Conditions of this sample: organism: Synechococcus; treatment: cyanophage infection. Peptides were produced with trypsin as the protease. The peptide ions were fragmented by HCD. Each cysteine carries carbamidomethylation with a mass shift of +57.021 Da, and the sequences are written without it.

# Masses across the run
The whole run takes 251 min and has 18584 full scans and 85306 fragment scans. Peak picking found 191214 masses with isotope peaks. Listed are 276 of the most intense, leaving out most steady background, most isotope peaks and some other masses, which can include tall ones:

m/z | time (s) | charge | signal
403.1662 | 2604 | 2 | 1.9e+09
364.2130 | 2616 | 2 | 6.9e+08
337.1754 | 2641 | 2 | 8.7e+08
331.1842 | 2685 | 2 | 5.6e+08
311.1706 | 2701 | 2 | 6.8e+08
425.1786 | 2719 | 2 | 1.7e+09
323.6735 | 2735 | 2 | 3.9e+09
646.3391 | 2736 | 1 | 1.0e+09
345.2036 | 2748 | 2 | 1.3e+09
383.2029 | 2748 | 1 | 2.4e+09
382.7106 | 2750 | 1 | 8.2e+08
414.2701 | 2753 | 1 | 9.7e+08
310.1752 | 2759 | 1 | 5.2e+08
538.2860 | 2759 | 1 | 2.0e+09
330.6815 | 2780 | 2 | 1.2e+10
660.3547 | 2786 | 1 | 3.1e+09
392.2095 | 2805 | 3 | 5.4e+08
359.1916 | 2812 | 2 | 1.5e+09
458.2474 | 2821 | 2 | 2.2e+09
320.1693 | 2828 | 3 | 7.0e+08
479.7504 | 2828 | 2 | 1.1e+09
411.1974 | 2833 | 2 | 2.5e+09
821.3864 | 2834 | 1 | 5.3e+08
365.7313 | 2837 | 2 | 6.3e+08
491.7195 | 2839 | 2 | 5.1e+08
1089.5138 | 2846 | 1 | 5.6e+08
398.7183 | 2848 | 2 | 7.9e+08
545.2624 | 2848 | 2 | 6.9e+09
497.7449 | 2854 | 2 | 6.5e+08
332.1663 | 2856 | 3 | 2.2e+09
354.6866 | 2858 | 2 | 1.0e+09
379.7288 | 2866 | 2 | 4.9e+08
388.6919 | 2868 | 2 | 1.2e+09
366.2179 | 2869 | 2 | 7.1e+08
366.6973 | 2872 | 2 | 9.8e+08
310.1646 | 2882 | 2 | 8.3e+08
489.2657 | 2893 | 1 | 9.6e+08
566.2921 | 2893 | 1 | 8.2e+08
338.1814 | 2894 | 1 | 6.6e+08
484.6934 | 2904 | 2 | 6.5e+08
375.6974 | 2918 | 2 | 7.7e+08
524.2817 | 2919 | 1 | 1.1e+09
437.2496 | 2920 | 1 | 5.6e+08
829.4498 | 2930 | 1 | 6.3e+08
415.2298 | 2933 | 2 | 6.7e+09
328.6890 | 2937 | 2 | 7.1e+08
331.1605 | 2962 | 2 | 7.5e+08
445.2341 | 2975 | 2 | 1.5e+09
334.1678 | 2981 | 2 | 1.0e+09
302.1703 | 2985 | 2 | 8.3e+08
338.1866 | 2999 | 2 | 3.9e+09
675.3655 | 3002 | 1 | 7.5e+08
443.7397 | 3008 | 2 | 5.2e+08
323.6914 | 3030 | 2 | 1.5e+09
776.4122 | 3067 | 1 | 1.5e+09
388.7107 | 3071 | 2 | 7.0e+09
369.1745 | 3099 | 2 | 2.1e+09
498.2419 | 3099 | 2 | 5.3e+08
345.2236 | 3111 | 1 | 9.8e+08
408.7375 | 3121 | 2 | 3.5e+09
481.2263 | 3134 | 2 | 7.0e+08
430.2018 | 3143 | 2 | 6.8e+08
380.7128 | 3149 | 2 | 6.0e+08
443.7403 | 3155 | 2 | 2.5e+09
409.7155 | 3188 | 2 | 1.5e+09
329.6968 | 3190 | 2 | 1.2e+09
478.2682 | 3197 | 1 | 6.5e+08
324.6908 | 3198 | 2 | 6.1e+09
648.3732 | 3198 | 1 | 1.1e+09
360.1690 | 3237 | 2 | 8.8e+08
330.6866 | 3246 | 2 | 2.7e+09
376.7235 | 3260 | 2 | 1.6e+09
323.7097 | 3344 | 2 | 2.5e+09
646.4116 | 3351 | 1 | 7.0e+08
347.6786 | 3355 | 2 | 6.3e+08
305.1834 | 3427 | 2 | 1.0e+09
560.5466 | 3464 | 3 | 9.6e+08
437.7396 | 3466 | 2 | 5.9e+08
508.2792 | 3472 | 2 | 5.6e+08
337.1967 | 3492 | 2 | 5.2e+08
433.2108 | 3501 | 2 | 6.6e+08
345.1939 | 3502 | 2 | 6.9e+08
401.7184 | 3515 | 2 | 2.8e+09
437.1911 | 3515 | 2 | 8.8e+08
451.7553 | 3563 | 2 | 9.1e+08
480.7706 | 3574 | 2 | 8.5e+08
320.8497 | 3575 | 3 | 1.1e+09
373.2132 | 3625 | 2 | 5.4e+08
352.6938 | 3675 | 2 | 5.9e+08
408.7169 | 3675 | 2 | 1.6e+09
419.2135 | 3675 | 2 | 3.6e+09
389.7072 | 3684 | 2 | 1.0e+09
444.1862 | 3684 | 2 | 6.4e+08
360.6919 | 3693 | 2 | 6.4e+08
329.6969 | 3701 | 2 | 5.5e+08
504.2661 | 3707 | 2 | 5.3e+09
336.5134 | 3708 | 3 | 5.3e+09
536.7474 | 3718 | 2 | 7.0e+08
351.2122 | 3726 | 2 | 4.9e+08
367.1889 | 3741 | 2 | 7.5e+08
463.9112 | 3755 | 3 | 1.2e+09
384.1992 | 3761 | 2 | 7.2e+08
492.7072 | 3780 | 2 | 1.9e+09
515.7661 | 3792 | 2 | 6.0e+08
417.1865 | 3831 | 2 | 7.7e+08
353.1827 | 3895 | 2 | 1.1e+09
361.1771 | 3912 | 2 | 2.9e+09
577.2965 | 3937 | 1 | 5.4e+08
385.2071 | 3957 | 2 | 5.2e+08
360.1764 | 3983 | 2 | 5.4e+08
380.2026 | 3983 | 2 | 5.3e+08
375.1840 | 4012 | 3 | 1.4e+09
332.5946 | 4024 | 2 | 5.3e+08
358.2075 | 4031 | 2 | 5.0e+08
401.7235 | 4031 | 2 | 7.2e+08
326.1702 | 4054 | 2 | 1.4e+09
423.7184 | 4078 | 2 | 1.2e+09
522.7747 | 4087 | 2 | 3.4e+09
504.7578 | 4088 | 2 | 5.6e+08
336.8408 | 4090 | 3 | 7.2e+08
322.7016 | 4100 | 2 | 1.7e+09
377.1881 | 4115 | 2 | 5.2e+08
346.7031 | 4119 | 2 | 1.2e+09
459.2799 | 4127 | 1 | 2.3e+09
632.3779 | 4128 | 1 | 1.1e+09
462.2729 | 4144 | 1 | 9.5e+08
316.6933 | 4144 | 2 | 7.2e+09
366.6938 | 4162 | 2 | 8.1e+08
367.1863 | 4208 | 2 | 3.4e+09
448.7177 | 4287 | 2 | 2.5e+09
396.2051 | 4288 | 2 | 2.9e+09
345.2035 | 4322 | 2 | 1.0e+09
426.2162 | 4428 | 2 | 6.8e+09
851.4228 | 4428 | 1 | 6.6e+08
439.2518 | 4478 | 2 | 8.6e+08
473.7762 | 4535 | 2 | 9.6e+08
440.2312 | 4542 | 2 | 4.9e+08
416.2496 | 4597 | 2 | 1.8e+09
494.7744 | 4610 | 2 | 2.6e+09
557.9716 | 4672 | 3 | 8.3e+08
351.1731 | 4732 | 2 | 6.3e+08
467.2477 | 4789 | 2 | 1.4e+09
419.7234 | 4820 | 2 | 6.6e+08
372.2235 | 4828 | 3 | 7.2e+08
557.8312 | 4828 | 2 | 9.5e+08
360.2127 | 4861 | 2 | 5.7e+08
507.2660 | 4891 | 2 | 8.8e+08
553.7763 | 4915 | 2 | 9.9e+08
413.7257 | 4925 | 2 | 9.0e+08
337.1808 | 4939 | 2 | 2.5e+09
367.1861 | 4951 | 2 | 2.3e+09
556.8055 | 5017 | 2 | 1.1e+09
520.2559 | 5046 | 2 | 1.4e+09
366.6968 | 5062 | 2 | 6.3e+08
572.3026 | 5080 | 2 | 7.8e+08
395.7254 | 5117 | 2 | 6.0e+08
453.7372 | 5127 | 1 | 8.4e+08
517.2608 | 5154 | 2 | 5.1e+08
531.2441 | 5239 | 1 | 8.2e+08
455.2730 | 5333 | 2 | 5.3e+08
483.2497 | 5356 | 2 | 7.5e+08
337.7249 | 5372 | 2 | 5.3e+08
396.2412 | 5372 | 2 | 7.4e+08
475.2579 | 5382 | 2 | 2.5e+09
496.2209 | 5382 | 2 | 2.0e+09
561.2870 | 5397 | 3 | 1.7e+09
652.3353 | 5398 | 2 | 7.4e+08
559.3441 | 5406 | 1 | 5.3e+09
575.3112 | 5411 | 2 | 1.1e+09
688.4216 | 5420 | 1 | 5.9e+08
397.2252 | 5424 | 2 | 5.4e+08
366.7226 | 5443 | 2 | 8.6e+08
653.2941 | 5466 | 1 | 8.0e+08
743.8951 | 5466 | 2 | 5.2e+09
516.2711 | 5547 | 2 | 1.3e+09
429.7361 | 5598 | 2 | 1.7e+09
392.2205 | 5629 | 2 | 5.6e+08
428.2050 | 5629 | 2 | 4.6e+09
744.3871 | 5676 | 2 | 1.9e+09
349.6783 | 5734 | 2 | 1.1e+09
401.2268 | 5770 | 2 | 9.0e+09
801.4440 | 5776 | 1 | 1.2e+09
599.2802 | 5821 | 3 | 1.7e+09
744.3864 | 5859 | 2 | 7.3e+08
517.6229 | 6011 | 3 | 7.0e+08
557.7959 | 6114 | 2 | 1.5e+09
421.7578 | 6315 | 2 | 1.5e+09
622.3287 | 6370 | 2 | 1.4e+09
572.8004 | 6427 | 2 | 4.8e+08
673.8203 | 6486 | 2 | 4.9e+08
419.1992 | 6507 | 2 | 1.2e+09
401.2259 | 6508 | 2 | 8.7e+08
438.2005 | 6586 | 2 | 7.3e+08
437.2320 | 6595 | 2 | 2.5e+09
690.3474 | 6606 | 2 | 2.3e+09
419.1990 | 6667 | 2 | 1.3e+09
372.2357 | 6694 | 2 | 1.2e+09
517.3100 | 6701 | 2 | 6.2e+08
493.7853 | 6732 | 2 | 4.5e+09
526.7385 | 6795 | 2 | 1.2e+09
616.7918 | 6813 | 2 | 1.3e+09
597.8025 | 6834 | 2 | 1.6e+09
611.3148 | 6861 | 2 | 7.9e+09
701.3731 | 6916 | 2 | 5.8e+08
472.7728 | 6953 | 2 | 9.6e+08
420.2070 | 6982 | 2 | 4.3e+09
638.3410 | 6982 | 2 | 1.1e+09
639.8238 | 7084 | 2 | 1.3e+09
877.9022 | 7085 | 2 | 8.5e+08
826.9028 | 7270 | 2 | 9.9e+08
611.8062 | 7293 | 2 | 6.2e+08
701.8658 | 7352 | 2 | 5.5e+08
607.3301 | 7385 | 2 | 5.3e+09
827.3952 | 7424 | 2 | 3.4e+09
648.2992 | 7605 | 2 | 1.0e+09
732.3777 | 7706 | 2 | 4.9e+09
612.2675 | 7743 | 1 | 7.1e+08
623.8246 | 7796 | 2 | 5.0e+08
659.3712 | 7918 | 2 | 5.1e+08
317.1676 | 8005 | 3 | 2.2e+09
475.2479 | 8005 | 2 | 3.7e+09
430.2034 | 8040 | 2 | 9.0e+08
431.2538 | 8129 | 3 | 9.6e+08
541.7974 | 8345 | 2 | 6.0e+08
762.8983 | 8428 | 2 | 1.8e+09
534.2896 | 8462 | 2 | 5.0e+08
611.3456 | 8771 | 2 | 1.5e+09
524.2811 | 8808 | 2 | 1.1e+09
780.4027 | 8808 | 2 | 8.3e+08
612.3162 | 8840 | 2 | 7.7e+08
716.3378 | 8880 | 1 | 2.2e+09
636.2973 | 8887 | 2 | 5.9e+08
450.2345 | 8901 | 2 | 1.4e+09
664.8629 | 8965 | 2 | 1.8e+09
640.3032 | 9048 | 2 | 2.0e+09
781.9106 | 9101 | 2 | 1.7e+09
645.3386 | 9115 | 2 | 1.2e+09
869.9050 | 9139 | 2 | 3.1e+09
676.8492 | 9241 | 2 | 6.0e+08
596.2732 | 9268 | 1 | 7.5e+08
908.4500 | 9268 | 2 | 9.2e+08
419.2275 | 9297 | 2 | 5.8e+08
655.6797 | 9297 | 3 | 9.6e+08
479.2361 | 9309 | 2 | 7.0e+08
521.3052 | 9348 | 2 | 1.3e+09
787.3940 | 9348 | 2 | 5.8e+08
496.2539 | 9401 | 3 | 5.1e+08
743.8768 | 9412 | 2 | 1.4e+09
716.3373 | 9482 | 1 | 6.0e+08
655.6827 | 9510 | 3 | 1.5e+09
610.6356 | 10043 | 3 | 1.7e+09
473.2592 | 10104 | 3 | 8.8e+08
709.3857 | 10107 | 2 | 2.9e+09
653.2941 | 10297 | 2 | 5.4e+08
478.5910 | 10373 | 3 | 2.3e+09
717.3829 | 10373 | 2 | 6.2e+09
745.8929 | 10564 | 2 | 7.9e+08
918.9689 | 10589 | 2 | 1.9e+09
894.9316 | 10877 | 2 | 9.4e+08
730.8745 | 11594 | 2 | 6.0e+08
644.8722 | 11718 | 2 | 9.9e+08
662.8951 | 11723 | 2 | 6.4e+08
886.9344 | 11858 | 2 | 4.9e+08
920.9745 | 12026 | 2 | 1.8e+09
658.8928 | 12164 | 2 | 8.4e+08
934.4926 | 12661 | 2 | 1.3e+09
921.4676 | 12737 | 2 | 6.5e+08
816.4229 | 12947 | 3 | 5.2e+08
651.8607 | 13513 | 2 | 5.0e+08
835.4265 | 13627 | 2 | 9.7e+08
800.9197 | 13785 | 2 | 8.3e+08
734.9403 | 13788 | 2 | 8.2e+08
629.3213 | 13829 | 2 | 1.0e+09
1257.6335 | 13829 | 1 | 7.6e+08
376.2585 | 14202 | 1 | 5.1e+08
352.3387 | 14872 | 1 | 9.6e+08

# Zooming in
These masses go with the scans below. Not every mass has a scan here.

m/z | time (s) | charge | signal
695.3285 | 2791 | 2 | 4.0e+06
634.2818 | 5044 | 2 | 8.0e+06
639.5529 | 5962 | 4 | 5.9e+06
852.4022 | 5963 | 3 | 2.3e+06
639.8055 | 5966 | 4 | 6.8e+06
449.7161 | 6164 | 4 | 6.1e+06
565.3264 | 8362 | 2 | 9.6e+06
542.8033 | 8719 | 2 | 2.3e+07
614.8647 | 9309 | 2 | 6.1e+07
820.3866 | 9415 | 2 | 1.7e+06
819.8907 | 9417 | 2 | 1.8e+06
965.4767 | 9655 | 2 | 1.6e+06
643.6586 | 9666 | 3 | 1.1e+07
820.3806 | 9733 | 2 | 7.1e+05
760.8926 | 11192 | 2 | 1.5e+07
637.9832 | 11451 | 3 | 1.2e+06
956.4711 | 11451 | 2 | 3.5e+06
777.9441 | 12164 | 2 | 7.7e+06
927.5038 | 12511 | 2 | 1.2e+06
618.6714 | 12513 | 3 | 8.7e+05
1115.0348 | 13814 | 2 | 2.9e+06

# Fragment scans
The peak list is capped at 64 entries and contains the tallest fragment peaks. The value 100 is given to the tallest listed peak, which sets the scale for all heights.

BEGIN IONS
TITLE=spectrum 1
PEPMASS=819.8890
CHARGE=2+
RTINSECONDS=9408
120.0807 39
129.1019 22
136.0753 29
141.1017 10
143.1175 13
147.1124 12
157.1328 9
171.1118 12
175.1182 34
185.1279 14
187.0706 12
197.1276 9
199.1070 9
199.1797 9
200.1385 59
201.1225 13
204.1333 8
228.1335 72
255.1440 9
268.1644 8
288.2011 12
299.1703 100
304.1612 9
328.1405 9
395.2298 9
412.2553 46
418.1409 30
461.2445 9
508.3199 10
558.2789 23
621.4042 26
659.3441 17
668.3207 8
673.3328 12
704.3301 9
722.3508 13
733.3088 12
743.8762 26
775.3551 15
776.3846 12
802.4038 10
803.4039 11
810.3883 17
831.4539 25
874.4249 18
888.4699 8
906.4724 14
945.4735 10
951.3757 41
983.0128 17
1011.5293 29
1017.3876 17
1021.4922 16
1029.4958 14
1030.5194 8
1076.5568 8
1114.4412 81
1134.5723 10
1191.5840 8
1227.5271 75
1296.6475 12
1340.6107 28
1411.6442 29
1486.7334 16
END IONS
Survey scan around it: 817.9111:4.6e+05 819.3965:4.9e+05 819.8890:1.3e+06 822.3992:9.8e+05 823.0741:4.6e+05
Fragment matches:
y1	175.1182
y2	304.1612
y6	733.3088
y8	951.3757
y9	1114.4412
y10	1227.5271
y11	1340.6107
y12	1411.6442
b2	228.1335
b3	299.1703
b4	412.2553
b8	906.4724
b4-17	395.2298
b8-18	888.4699
a2	200.1385
int IA-28	157.1328
int IA	185.1279
int GE	187.0706
imm Y	136.0753
Possible peptides:
#1 NIAIIYMSNGEEER | 99%

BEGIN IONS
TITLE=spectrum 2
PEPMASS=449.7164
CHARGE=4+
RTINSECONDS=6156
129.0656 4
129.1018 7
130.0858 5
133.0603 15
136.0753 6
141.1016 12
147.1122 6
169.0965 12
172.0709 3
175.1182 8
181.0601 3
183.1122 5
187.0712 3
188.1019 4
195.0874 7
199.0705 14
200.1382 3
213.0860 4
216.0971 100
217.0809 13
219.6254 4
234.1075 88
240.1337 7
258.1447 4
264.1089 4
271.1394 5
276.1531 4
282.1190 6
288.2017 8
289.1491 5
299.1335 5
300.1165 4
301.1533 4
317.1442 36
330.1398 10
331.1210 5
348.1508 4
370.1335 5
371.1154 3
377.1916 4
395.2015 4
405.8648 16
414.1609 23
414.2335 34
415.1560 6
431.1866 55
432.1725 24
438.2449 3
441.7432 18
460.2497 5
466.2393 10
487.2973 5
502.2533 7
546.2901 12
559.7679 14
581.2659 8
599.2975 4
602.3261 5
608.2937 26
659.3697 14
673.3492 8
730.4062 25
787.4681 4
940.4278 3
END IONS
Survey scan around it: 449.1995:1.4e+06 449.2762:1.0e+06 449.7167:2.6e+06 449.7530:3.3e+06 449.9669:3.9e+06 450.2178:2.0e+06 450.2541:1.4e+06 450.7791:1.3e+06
Fragment matches:
y1	147.1122
y2	276.1531
y8(2+)	502.2533
y9(2+)	559.7679
y10(2+)	608.2937
y10(3+)	405.8648
b2	195.0874
b3	282.1190
b4	395.2015
b5	466.2393
b6	581.2659
y1-18	129.1018
y1-17	130.0858
y2-18	258.1447
b3-18	264.1089
b4-18	377.1916
a5	438.2449
Possible peptides:
#1 GHSLADPDELRAEQ(deam)EK | 90%

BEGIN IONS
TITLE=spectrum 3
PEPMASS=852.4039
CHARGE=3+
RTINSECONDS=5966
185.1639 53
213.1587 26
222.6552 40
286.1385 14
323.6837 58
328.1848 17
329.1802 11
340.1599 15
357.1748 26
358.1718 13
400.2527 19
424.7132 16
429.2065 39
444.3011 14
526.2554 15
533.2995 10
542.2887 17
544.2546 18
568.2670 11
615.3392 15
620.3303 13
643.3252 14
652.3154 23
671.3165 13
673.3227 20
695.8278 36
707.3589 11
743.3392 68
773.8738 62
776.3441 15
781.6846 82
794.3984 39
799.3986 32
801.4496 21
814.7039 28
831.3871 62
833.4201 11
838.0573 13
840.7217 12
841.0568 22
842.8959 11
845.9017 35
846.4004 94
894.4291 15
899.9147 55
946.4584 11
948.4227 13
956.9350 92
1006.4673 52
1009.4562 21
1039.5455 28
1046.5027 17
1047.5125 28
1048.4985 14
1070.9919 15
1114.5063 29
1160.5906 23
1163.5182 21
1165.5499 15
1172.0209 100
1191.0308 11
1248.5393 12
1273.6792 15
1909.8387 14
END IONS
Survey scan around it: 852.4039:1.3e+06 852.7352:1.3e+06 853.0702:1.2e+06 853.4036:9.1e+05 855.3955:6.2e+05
Fragment matches:
y3	444.3011
y3(2+)	222.6552
y5(2+)	323.6837
y7(2+)	424.7132
y10(2+)	568.2670
y12(2+)	652.3154
y13(2+)	695.8278
y15(2+)	773.8738
y16(2+)	831.3871
y17(2+)	899.9147
y18(2+)	956.9350
y19(2+)	1006.4673
y20(2+)	1070.9919
y21(2+)	1114.5063
y21(3+)	743.3392
y22(2+)	1172.0209
y22(3+)	781.6846
y23(3+)	814.7039
b2	213.1587
b3	328.1848
b5	544.2546
b6	643.3252
b8	894.4291
b9	1009.4562
b11	1165.5499
b19	1909.8387
b23(2+)	1191.0308
y18-17(2+)	948.4227
y22-17(2+)	1163.5182
a2	185.1639
precursor-18(3+)	846.4004
int SPAT	357.1748
Possible peptides:
#1 LVDSEVNHDGVSPATGESDSDIRR | 99%

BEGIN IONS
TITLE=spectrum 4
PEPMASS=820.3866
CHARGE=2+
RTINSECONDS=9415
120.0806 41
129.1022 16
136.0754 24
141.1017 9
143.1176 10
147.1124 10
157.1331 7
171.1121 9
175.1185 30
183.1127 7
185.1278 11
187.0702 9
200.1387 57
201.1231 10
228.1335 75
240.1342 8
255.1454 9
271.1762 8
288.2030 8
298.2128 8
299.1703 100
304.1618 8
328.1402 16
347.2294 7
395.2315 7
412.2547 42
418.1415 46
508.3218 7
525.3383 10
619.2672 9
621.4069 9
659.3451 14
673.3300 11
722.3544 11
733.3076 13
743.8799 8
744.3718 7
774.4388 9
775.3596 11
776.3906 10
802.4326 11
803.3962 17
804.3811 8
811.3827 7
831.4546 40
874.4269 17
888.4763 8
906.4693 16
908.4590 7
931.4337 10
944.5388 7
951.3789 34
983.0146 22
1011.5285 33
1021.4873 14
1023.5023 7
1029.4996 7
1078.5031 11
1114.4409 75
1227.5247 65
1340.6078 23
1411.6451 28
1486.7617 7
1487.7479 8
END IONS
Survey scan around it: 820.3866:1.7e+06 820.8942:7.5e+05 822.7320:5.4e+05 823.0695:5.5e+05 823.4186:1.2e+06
Fragment matches:
y1	175.1185
y2	304.1618
y5	619.2672
y6	733.3076
y8	951.3789
y9	1114.4409
y10	1227.5247
y11	1340.6078
y12	1411.6451
b2	228.1335
b3	299.1703
b4	412.2547
b5	525.3383
b8	906.4693
b4-17	395.2315
a2	200.1387
a3	271.1762
precursor-17(2+)	811.3827
int IA-28	157.1331
int IA	185.1278
int GE	187.0702
int IAI	298.2128
imm Y	136.0754
Possible peptides:
#1 NIAIIYMSNGEEER with an M+1 precursor | 90%

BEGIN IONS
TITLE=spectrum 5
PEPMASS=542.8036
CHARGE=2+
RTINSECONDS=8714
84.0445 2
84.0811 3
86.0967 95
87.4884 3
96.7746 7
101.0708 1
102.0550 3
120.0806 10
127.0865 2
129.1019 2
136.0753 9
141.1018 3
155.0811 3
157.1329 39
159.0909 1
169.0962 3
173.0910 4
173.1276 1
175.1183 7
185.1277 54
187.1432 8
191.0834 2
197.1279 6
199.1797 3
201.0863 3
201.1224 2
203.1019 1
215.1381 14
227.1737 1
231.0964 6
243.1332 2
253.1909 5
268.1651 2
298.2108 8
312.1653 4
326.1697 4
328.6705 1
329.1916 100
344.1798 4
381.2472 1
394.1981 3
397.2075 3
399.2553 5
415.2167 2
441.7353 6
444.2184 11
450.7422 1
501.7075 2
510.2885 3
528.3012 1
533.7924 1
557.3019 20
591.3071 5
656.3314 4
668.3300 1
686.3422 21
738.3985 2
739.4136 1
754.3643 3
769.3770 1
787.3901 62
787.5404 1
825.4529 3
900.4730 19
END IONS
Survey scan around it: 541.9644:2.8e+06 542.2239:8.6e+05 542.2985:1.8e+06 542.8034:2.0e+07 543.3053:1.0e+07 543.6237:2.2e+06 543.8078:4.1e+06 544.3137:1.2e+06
Fragment matches:
y1	175.1183
y3	329.1916
y4	444.2184
y5	557.3019
y6	686.3422
y7	787.3901
y7(2+)	394.1981
y8	900.4730
y8(2+)	450.7422
b2	185.1277
b3	298.2108
b4	399.2553
b5	528.3012
y3-17	312.1653
y6-18	668.3300
y7-18	769.3770
y8-18(2+)	441.7353
b4-18	381.2472
b5-18	510.2885
b7-18	738.3985
a2	157.1329
precursor-18(2+)	533.7924
int PG-28	127.0865
int PG	155.0811
int IT-28	187.1432
int IT-18	197.1279
int LI-28	199.1797
int TE-28	203.1019
int IT	215.1381
int LI	227.1737
int TE	231.0964
int EL	243.1332
int LDP	326.1697
int ITE	344.1798
imm E-18	84.0445
imm L/I	86.0967
imm E	102.0550
Possible peptides:
#1 ALITELDPGR | 99%

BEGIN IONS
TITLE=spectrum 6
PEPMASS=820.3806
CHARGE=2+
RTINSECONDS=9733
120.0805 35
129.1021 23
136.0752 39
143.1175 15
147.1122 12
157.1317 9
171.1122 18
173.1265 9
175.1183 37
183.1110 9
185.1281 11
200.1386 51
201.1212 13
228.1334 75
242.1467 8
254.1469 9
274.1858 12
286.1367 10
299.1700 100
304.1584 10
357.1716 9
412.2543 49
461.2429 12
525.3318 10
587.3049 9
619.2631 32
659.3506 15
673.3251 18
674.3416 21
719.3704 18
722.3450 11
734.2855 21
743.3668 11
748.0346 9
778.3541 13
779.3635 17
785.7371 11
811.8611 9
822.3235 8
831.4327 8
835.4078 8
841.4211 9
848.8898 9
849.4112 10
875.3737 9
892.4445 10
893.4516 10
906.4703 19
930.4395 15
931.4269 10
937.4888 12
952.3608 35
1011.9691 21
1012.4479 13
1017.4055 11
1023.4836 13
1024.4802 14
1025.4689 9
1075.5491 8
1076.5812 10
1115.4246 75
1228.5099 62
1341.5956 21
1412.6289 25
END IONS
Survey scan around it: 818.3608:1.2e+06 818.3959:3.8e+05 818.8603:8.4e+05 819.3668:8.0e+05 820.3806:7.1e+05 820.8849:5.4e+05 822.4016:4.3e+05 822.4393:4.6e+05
Against scan 1, this peptide measures about 0.98 Da heavier. Shared peaks include scan 1's b2, b3, b4, b8, y1 and y2. Shifted by that mass: that scan's y6 to 734.2855, y8 to 952.3608, y9 to 1115.4246, y10 to 1228.5099, y11 to 1341.5956.
Fragment matches:
y1	175.1183
y2	304.1584
y5	619.2631
y6	734.2855
y8	952.3608
y9	1115.4246
y10	1228.5099
y11	1341.5956
y12	1412.6289
b2	228.1334
b3	299.1700
b4	412.2543
b5	525.3318
b8	906.4703
a2	200.1386
precursor-17(2+)	811.8611
int IA-28	157.1317
int IA	185.1281
imm Y	136.0752
Possible peptides:
#1 NIAIIYMSN(deam)GEEER | 98%

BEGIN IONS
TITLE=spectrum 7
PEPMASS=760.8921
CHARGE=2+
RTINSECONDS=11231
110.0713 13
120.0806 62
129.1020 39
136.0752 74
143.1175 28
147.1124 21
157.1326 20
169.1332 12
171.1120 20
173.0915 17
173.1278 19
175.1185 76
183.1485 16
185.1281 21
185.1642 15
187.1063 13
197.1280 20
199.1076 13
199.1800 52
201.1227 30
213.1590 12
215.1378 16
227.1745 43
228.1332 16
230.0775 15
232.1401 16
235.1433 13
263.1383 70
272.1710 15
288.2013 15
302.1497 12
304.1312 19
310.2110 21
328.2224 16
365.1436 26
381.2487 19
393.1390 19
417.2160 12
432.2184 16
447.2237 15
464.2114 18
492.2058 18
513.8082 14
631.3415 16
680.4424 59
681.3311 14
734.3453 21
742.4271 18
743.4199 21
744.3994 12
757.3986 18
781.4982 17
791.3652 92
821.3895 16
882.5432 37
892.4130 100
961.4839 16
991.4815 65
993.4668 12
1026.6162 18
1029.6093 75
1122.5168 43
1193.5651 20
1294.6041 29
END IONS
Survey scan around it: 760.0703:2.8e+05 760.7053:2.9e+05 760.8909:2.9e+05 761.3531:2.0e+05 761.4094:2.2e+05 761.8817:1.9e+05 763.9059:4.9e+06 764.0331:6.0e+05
Fragment matches:
y1	175.1185
y2	232.1401
y4	432.2184
y7	791.3652
y8	892.4130
y9	991.4815
y10	1122.5168
y11	1193.5651
y12	1294.6041
b2	227.1745
b3	328.2224
b3-18	310.2110
b4-18	381.2487
a2	199.1800
int AMV	302.1497
int TAM	304.1312
int LTAM	417.2160
imm F	120.0806
Possible peptides:
#1 LLTAMVTPFDAEGR | 99%

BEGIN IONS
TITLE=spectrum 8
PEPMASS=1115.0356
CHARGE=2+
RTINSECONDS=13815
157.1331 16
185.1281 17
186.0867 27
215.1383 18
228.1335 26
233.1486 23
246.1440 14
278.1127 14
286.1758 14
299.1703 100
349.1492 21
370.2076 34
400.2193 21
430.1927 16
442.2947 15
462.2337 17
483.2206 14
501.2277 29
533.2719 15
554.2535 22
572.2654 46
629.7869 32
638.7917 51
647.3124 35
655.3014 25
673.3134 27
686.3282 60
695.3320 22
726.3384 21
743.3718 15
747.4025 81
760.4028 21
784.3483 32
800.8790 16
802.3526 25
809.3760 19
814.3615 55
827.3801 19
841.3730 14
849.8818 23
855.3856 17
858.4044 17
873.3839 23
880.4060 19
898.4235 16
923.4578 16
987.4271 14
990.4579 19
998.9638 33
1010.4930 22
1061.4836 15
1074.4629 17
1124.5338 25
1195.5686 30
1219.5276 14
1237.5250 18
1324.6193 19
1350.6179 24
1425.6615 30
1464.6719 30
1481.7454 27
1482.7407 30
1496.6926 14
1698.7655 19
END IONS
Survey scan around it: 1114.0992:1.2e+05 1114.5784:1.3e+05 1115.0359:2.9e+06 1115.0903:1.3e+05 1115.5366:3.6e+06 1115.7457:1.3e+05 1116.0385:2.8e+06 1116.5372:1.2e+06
Fragment matches:
y2	233.1486
b5	430.1927
b6	501.2277
b7	572.2654
b8	673.3134
b9	802.3526
b10	873.3839
b11	987.4271
b12	1074.4629
b13	1237.5250
b14	1350.6179
b15	1464.6719
b17	1698.7655
y2-18	215.1383
y3-18	286.1758
y4-18	400.2193
y7-18	747.4025
b6-18	483.2206
b7-18	554.2535
b8-18	655.3014
b9-18	784.3483
b10-18	855.3856
b13-18	1219.5276
int AIN	299.1703
int NYA	349.1492
int AINA	370.2076
int INYA	462.2337
Possible peptides:
#1 GLSGDAATEANSYINYAINALT | 99%

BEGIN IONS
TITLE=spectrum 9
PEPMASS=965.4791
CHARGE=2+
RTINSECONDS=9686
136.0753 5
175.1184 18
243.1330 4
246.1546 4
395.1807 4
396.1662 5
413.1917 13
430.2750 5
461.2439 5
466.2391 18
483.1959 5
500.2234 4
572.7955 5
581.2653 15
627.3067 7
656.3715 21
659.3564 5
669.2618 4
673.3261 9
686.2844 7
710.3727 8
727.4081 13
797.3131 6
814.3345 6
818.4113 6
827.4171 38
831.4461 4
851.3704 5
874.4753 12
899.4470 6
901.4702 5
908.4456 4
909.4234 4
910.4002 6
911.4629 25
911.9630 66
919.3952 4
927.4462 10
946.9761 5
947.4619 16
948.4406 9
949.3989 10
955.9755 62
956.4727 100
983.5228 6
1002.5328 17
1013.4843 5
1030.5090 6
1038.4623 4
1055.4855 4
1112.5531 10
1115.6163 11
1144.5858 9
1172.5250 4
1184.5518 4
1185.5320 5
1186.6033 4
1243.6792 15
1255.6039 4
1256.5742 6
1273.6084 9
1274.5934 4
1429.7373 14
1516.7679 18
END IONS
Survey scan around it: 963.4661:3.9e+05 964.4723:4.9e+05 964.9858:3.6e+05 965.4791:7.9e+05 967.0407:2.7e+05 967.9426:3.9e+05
Fragment matches:
y1	175.1184
y2	246.1546
y4	430.2750
y6	656.3715
y7	727.4081
y8	874.4753
y9	1002.5328
y10	1115.6163
y12	1243.6792
y14	1429.7373
y15	1516.7679
y16(2+)	827.4171
b3	413.1917
b4	500.2234
b6	686.2844
b10	1055.4855
y16-18(2+)	818.4113
b3-18	395.1807
b3-17	396.1662
b4-17	483.1959
b6-17	669.2618
b8-17	797.3131
b9-18	909.4234
b9-17	910.4002
b10-17	1038.4623
b11-18	1184.5518
b11-17	1185.5320
b12-17	1256.5742
precursor-18(2+)	955.9755
precursor-17(2+)	956.4727
Possible peptides:
#1 QFHSGEGAIQFAPEAIAR with an M+1 precursor | 99%

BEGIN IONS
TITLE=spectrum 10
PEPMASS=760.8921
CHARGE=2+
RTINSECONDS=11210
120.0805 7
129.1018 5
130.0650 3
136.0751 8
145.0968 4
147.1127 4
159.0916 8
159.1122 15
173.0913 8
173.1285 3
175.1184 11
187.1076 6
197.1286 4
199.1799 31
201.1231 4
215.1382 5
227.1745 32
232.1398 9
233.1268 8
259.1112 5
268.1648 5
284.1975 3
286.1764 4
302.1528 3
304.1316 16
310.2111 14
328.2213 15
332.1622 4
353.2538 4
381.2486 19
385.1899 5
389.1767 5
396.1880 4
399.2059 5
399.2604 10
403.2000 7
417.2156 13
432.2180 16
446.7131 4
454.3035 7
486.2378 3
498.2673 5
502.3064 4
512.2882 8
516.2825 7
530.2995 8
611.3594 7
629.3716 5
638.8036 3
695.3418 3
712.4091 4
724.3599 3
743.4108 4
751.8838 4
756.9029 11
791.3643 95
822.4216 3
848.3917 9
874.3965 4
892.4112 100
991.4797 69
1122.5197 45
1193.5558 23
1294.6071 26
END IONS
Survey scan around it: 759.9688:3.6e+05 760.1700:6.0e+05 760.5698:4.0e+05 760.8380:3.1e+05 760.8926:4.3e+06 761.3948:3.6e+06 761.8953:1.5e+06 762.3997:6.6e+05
The same precursor as scan 7 and at about the same time. The peaks in common include scan 7's y2, y4, y7, y8, y9, y10, y11 and y12.
Fragment matches:
y1	175.1184
y2	232.1398
y4	432.2180
y7	791.3643
y7(2+)	396.1880
y8	892.4112
y8(2+)	446.7131
y9	991.4797
y10	1122.5197
y11	1193.5558
y12	1294.6071
b2	227.1745
b3	328.2213
b4	399.2604
b5	530.2995
b6	629.3716
y8-18	874.3965
y12-18(2+)	638.8036
y13-18(2+)	695.3418
b3-18	310.2111
b4-18	381.2486
b5-18	512.2882
b6-18	611.3594
b7-18	712.4091
a2	199.1799
a5	502.3064
precursor-18(2+)	751.8838
int TA-28	145.0968
int TA	173.0913
int VT-28	173.1285
int LT-18	197.1286
int VT	201.1231
int LT	215.1382
int LTA-18	268.1648
int LTA	286.1764
int AMV	302.1528
int TAM	304.1316
int MVT	332.1622
int TAMV	403.2000
int LTAM	417.2156
imm F	120.0805
Possible peptides:
#1 LLTAMVTPFDAEGR | 99%

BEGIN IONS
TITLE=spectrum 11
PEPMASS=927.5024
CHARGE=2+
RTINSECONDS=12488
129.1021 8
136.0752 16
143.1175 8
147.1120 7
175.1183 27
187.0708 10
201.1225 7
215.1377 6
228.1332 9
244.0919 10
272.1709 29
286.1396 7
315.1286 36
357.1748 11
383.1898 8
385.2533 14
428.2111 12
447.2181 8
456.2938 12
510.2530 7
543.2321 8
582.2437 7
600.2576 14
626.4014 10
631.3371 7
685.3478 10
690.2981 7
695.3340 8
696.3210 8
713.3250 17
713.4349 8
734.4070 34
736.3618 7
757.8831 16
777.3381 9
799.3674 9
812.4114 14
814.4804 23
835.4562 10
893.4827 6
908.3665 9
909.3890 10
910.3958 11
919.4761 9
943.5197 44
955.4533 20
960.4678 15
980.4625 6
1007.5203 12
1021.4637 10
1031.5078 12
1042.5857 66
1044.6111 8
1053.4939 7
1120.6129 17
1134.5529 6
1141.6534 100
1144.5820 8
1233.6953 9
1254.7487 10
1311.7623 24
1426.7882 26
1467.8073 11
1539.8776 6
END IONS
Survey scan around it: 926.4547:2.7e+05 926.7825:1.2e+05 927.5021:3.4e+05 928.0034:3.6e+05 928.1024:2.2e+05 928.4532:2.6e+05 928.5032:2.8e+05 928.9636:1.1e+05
Fragment matches:
y1	175.1183
y2	272.1709
y3	385.2533
y4	456.2938
y6	626.4014
y7	713.4349
y8	814.4804
y9	943.5197
y10	1042.5857
y11	1141.6534
y12	1254.7487
y13	1311.7623
y14	1426.7882
y15	1539.8776
b2	187.0708
b3	315.1286
b4	428.2111
b5	543.2321
b6	600.2576
b8	812.4114
b6-18	582.2437
b7-18	695.3340
b7-17	696.3210
b9-18	893.4827
int DQ	244.0919
int LDG	286.1396
int DQL	357.1748
Possible peptides:
#1 ADQLDGIVVETSGLALPR | 99%

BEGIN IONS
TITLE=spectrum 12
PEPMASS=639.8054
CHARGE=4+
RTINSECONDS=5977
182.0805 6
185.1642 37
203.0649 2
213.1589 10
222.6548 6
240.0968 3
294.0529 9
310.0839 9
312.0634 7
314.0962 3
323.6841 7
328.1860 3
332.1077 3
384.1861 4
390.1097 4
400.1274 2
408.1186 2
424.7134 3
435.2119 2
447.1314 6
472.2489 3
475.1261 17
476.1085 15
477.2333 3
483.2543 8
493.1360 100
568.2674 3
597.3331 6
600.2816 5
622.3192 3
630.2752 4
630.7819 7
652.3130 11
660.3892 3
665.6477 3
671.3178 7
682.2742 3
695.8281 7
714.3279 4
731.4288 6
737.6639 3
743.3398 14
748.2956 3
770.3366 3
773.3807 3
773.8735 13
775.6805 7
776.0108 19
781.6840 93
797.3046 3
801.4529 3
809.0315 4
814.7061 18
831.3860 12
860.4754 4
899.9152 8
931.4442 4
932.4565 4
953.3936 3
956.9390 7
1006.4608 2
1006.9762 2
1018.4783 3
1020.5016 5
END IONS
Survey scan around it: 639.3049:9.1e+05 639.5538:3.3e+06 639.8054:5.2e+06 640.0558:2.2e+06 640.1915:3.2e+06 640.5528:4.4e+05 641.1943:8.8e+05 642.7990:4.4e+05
Fragment matches:
y3(2+)	222.6548
y5(2+)	323.6841
y7(2+)	424.7134
y10(2+)	568.2674
y12(2+)	652.3130
y12(3+)	435.2119
y13(2+)	695.8281
y15(2+)	773.8735
y16(2+)	831.3860
y17(2+)	899.9152
y17(3+)	600.2816
y18(2+)	956.9390
y19(3+)	671.3178
y20(3+)	714.3279
y21(3+)	743.3398
y22(3+)	781.6840
y23(3+)	814.7061
b2	213.1589
b3	328.1860
a2	185.1642
int DS	203.0649
int DSE-18	314.0962
int DSE	332.1077
int SDIR	472.2489
Possible peptides:
#1 LVDSEVNHDGVSPATGESDSDIRR with an M+1 precursor | 99%

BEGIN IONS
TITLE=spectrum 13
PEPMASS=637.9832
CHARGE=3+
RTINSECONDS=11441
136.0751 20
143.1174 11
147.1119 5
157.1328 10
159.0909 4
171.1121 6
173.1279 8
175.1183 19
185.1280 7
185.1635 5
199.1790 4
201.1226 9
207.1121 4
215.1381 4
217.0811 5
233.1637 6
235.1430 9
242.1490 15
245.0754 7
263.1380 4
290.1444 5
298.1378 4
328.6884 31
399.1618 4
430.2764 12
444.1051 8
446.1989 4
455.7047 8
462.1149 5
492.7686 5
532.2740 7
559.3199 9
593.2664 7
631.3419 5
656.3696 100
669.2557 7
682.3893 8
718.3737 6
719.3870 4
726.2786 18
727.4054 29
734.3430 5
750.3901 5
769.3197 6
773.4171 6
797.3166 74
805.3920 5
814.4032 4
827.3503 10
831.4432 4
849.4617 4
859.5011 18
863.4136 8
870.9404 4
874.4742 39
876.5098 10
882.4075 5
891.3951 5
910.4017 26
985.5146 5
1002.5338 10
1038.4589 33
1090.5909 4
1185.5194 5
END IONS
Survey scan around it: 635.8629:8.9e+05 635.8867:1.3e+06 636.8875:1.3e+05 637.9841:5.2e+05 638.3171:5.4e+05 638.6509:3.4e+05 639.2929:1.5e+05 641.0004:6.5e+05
Fragment matches:
y1	175.1183
y4	430.2764
y5	559.3199
y6	656.3696
y6(2+)	328.6884
y7	727.4054
y8	874.4742
y9	1002.5338
b6	669.2557
b7	726.2786
b8	797.3166
b8(2+)	399.1618
b9	910.4017
b9(2+)	455.7047
b10	1038.4589
b11	1185.5194
b11(2+)	593.2664
y9-17	985.5146
y9-18(2+)	492.7686
a8	769.3197
a9	882.4075
int AI-28	157.1328
int AI	185.1280
int IQ	242.1490
int APE	298.1378
Possible peptides:
#1 (pyro)-QFHSGEGAIQFAPEAIAR | 99%

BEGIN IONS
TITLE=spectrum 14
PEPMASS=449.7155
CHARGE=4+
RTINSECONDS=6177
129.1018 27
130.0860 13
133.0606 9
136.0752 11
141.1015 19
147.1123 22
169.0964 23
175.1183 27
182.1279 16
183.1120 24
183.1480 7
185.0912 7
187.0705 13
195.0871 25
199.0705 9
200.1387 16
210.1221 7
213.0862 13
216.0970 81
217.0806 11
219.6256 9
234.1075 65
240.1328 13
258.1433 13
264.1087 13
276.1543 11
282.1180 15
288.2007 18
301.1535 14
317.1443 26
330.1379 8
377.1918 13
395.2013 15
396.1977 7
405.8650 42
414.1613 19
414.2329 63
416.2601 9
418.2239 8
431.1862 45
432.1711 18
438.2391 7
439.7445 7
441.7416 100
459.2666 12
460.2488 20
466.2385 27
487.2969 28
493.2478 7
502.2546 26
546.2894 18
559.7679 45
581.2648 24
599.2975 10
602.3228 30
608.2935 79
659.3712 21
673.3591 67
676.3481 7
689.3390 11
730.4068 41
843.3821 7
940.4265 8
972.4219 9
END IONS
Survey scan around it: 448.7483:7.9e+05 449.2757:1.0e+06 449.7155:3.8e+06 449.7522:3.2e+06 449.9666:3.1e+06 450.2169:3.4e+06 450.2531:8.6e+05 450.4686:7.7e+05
Same precursor as scan 2 and at about the same time. The peaks in common include scan 2's b5, b6, y1, y2, y8(2+), y9(2+), y10(2+) and y10(3+).
Fragment matches:
y1	147.1123
y2	276.1543
y8(2+)	502.2546
y9(2+)	559.7679
y10(2+)	608.2935
y10(3+)	405.8650
b2	195.0871
b3	282.1180
b4	395.2013
b5	466.2385
b6	581.2648
y1-18	129.1018
y1-17	130.0860
y2-18	258.1433
y8-18(2+)	493.2478
b3-18	264.1087
b4-18	377.1918
Possible peptides:
#1 GHSLADPDELRAEQ(deam)EK | 95%

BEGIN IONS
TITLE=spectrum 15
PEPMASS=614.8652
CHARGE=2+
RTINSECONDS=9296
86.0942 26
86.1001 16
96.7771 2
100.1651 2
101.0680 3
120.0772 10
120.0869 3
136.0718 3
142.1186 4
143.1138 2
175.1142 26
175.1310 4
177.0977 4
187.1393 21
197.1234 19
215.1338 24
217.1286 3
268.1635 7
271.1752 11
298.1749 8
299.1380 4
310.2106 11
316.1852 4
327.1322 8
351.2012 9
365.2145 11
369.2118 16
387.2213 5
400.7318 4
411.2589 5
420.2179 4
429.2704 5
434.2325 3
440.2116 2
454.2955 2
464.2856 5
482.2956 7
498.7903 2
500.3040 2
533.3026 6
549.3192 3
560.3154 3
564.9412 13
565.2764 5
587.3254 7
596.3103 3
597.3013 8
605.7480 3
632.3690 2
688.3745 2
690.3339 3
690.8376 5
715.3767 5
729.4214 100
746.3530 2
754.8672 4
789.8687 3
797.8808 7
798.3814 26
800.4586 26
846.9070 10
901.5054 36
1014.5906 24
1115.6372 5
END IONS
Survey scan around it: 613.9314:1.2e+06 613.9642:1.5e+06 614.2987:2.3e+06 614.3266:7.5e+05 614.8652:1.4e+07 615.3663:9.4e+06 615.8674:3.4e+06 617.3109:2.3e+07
Fragment matches: nothing assigned
Possible peptides: unknown

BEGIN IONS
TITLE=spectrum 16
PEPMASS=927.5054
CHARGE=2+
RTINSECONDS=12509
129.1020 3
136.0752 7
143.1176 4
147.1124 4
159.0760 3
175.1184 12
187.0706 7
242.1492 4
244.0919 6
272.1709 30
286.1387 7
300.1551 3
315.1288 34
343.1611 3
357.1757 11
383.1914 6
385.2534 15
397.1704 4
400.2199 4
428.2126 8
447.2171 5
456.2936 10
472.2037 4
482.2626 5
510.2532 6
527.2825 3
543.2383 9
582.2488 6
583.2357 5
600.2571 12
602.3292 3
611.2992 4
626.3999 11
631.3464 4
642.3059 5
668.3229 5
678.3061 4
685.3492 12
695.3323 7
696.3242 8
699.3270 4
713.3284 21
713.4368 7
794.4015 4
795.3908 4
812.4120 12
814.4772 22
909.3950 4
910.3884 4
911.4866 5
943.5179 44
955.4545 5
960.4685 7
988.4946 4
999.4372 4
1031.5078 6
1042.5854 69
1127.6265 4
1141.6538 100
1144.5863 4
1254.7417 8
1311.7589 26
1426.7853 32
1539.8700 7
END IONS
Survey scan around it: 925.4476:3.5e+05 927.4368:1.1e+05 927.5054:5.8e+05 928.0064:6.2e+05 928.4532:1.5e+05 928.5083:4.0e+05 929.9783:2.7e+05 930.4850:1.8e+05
The same precursor as scan 11 and at about the same time. The peaks in common include that scan's y8, y9, y10, y11, y12, y13, y14 and y15.
Fragment matches:
y1	175.1184
y2	272.1709
y3	385.2534
y4	456.2936
y6	626.3999
y8	814.4772
y9	943.5179
y10	1042.5854
y11	1141.6538
y12	1254.7417
y13	1311.7589
y14	1426.7853
y15	1539.8700
b2	187.0706
b3	315.1288
b4	428.2126
b5	543.2383
b6	600.2571
b8	812.4120
b9	911.4866
b6-18	582.2488
b6-17	583.2357
b7-18	695.3323
b7-17	696.3242
b8-18	794.4015
b8-17	795.3908
a2	159.0760
a4	400.2199
int QL	242.1492
int DQ	244.0919
int LDG	286.1387
int DQL	357.1757
int DQLD	472.2037
Possible peptides:
#1 ADQLDGIVVETSGLALPR | 99%

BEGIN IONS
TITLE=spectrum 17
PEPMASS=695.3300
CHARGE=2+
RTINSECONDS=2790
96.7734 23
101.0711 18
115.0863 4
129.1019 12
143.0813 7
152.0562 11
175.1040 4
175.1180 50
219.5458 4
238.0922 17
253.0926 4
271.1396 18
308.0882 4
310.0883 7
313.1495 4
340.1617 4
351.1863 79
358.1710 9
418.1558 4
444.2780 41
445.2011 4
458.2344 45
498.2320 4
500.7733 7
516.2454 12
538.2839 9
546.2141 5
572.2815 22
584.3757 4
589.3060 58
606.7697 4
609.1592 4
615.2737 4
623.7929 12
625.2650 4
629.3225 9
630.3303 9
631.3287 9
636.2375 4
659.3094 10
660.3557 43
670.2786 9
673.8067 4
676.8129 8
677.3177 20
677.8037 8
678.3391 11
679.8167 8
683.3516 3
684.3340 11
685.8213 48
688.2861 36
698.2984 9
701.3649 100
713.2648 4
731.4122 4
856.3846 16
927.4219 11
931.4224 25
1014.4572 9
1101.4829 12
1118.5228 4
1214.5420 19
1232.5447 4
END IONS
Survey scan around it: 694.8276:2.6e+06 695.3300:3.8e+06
Fragment matches:
y1	175.1180
y4	458.2344
y6	701.3649
y11	1118.5228
y12(2+)	623.7929
y13(2+)	659.3094
b2	143.0813
b3	271.1396
b4	358.1710
b5	445.2011
b6	516.2454
b8	688.2861
b10	931.4224
b13	1214.5420
y6-18	683.3516
y6-17	684.3340
y8-17	856.3846
y9-17	927.4219
y10-17	1014.4572
y11-17	1101.4829
y12-17(2+)	615.2737
b4-18	340.1617
b6-18	498.2320
b8-18	670.2786
a2	115.0863
precursor-18(2+)	685.8213
imm Q	101.0711
Possible peptides:
#1 AAQSSAGDSRPGER with an M+1 precursor | 99%

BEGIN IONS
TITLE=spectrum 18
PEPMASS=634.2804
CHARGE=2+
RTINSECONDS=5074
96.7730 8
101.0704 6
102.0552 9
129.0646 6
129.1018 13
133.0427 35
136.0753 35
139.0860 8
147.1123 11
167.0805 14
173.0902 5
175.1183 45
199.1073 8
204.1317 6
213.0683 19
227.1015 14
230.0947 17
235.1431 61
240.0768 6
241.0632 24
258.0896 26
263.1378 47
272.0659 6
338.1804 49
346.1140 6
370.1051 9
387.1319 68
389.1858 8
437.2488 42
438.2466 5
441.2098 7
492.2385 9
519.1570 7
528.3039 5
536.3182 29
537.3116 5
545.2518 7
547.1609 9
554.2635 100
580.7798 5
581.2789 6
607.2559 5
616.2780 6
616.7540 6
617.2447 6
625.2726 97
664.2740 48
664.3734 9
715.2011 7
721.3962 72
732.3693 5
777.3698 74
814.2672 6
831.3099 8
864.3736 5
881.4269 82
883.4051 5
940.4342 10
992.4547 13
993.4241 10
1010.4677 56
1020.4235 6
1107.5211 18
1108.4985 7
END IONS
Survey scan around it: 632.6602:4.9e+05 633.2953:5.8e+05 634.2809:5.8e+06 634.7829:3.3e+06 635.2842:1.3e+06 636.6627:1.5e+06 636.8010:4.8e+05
Fragment matches:
y1	175.1183
y2	338.1804
y3	437.2488
y4	536.3182
y5	664.3734
y6	721.3962
y7	881.4269
y8	1010.4677
y9	1107.5211
y9(2+)	554.2635
b2	258.0896
b3	387.1319
b4	547.1609
b7	831.3099
y8-18	992.4547
b2-18	240.0768
a1	133.0427
a2	230.0947
precursor-18(2+)	625.2726
int PE-28	199.1073
int PE	227.1015
int VY-28	235.1431
int VY	263.1378
int CGQ	346.1140
imm Q	101.0704
imm E	102.0552
imm Y	136.0753
Possible peptides:
#1 CPECGQVVYR | 99%

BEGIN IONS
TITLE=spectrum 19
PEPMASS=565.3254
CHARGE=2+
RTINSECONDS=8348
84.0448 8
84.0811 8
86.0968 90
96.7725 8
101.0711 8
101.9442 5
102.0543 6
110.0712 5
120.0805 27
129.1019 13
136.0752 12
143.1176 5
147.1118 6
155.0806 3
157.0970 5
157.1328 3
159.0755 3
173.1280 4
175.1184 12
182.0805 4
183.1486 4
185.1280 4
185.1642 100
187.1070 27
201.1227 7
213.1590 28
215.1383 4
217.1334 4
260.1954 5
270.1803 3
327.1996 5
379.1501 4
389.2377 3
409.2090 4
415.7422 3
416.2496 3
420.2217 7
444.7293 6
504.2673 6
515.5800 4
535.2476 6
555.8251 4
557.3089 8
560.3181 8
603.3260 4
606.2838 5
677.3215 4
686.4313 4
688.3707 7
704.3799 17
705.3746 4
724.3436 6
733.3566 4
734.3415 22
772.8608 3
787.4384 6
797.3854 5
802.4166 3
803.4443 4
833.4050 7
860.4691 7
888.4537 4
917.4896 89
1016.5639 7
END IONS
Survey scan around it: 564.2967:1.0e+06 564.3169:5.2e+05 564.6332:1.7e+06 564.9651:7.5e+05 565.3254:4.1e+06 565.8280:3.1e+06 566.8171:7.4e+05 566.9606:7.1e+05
Fragment matches: nothing assigned
Possible peptides: no peptide assigned

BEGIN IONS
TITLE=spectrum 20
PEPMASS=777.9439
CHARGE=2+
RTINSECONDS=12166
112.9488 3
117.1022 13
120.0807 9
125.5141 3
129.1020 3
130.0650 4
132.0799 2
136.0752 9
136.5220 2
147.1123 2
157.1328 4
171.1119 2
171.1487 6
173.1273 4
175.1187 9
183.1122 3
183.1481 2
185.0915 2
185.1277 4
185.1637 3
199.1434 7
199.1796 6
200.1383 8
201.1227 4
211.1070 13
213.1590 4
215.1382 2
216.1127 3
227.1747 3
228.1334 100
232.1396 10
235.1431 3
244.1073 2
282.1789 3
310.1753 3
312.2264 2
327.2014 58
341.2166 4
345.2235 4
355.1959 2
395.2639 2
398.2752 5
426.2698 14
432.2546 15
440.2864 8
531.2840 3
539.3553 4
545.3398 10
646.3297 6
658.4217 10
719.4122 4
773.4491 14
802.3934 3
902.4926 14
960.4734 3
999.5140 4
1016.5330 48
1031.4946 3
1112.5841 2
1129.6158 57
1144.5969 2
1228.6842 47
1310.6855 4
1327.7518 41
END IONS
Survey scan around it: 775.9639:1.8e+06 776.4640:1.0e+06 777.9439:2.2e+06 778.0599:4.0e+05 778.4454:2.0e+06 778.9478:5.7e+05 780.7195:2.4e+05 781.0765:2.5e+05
Fragment matches:
y1	175.1187
y2	232.1396
y3	345.2235
y4	432.2546
y5	545.3398
y6	658.4217
y7	773.4491
y8	902.4926
y9	1016.5330
y10	1129.6158
y11	1228.6842
y12	1327.7518
b2	228.1334
b3	327.2014
b4	426.2698
b5	539.3553
y9-17	999.5140
y10-17	1112.5841
b2-17	211.1070
b3-17	310.1753
a2	200.1383
a4	398.2752
int LG	171.1119
int VV-28	171.1487
int LS-28	173.1273
int LS-18	183.1122
int VL-28	185.1637
int VV	199.1434
int IL-28	199.1796
int LS	201.1227
int VL	213.1590
int IL	227.1747
int VVL	312.2264
int QVVL	440.2864
Possible peptides:
#1 VQVVLNEDILSLGR | 99%

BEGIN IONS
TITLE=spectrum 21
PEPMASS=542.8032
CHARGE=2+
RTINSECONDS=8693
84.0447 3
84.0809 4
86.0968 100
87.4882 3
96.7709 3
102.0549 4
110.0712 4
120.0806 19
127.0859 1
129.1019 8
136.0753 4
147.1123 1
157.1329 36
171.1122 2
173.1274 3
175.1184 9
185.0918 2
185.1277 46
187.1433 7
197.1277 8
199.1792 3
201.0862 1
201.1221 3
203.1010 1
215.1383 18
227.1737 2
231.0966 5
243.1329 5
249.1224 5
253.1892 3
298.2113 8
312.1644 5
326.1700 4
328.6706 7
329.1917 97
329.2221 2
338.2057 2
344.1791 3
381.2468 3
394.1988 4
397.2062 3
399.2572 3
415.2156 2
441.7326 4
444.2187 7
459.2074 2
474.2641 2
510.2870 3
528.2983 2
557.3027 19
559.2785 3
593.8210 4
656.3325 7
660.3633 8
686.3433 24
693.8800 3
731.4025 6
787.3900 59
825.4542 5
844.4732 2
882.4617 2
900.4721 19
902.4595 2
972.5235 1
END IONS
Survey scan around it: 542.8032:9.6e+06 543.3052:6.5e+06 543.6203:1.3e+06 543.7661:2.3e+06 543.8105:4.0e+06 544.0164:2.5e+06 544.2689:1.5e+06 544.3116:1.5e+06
The same precursor as scan 5 and at about the same time. The peaks in common include scan 5's y1, y3, y4, y5, y6, y7, y7(2+) and y8.
Fragment matches:
y1	175.1184
y3	329.1917
y4	444.2187
y5	557.3027
y6	686.3433
y7	787.3900
y7(2+)	394.1988
y8	900.4721
b2	185.1277
b3	298.2113
b4	399.2572
b5	528.2983
y3-17	312.1644
y8-18	882.4617
y8-18(2+)	441.7326
b4-18	381.2468
b5-18	510.2870
a2	157.1329
int IT-28	187.1433
int IT-18	197.1277
int LI-28	199.1792
int TE-28	203.1010
int IT	215.1383
int LI	227.1737
int TE	231.0966
int EL	243.1329
int LDP	326.1700
int ITE	344.1791
int TELD	459.2074
imm E-18	84.0447
imm L/I	86.0968
imm E	102.0549
Possible peptides:
#1 ALITELDPGR | 99%

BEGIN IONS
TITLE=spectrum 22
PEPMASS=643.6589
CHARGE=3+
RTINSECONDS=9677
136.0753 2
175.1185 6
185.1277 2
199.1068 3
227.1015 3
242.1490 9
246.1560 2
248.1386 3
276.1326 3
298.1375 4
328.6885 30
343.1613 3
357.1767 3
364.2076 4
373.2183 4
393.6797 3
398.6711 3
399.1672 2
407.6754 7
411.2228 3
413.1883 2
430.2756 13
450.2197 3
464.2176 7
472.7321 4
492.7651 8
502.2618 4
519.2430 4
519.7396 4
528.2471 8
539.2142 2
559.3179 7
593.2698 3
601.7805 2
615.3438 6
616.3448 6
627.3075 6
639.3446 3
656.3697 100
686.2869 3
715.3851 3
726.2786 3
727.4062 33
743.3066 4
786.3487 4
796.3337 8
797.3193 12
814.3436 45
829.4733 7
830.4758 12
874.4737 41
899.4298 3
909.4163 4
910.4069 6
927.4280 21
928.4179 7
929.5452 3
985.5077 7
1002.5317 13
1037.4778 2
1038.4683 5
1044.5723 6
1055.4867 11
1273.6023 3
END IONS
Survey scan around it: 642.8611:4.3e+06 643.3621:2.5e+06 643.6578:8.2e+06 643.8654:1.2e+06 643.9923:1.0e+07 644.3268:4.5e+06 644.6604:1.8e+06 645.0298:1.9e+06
Compared with scan 13, this peptide measures about 17.03 Da heavier. Shared peaks include scan 13's y1, y4, y5, y6, y6(2+), y7, y8 and y9. Moved by the same mass, divided by the ion's charge: that scan's b6 to 686.2869, b7 to 743.3066, b8 to 814.3436, b8(2+) to 407.6754, b9 to 927.4280.
Fragment matches:
y1	175.1185
y2	246.1560
y4	430.2756
y5	559.3179
y6	656.3697
y6(2+)	328.6885
y7	727.4062
y7(2+)	364.2076
y8	874.4737
y9	1002.5317
b2	276.1326
b3	413.1883
b6	686.2869
b7	743.3066
b8	814.3436
b8(2+)	407.6754
b9	927.4280
b9(2+)	464.2176
b10	1055.4867
b10(2+)	528.2471
b11(2+)	601.7805
y6-17	639.3446
y9-17	985.5077
y9-18(2+)	492.7651
b7-17	726.2786
b8-18	796.3337
b8-17	797.3193
b8-18(2+)	398.6711
b8-17(2+)	399.1672
b9-18	909.4163
b9-17	910.4069
b10-18	1037.4778
b10-17	1038.4683
b10-18(2+)	519.2430
b11-17(2+)	593.2698
a2	248.1386
a8	786.3487
a9	899.4298
int AI	185.1277
int PE-28	199.1068
int PE	227.1015
int IQ	242.1490
int APE	298.1375
int PEAI	411.2228
b10-18(2+)+i	519.7396
Possible peptides:
#1 QFHSGEGAIQFAPEAIAR | 99%

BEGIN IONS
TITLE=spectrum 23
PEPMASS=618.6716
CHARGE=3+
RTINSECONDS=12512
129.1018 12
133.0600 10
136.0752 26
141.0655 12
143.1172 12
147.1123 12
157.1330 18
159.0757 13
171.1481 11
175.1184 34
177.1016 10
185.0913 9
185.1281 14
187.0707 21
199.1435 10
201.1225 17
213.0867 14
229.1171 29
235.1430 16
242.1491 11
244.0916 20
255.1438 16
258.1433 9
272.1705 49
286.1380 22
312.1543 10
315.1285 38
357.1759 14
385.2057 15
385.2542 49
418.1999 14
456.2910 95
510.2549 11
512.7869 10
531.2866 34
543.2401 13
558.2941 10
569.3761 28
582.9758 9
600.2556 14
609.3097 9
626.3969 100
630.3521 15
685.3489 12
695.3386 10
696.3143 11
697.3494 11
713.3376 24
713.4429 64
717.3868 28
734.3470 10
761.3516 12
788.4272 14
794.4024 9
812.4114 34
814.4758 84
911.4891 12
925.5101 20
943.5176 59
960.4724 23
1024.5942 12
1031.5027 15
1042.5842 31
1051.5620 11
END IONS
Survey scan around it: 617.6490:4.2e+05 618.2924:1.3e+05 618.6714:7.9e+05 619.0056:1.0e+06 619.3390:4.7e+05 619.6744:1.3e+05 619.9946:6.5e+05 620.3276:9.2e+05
The same neutral mass as scan 11, at another charge and at about the same time. The peaks in common include scan 11's y1, y2, y3, y4, y6, y8, y9 and y10.
Fragment matches:
y1	175.1184
y2	272.1705
y3	385.2542
y4	456.2910
y5	569.3761
y6	626.3969
y8	814.4758
y9	943.5176
y10	1042.5842
b2	187.0707
b3	315.1285
b5	543.2401
b6	600.2556
b7	713.3376
b8	812.4114
y2-17	255.1438
y9-18	925.5101
y10-18(2+)	512.7869
b7-18	695.3386
b7-17	696.3143
b8-18	794.4024
a2	159.0757
a7	685.3489
int LA-28	157.1330
int VV-28	171.1481
int LA	185.1281
int VV	199.1435
int LD-28	201.1225
int LD	229.1171
int QL	242.1491
int DQ	244.0916
int SGL	258.1433
int LDG	286.1380
int DQL	357.1759
int DGIV	385.2057
Possible peptides:
#1 ADQLDGIVVETSGLALPR | 99%

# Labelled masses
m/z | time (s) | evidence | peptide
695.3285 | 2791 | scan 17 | AAQSSAGDSRPGER with an M+1 precursor
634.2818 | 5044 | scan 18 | CPECGQVVYR
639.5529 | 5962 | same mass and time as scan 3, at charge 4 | LVDSEVNHDGVSPATGESDSDIRR
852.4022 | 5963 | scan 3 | LVDSEVNHDGVSPATGESDSDIRR
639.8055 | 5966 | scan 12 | LVDSEVNHDGVSPATGESDSDIRR with an M+1 precursor
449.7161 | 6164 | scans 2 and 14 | GHSLADPDELRAEQ(deam)EK
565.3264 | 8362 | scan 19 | unknown
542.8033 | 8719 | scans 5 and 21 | ALITELDPGR
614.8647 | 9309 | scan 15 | unknown
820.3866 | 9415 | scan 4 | NIAIIYMSNGEEER with an M+1 precursor
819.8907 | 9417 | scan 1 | NIAIIYMSNGEEER
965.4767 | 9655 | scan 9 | QFHSGEGAIQFAPEAIAR with an M+1 precursor
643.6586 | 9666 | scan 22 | QFHSGEGAIQFAPEAIAR
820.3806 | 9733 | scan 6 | NIAIIYMSN(deam)GEEER
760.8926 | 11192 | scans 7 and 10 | LLTAMVTPFDAEGR
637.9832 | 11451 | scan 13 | (pyro)-QFHSGEGAIQFAPEAIAR
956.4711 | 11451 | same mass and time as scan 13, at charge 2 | (pyro)-QFHSGEGAIQFAPEAIAR
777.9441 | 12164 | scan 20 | VQVVLNEDILSLGR
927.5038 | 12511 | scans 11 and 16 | ADQLDGIVVETSGLALPR
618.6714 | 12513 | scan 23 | ADQLDGIVVETSGLALPR
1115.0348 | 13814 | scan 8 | GLSGDAATEANSYINYAINALT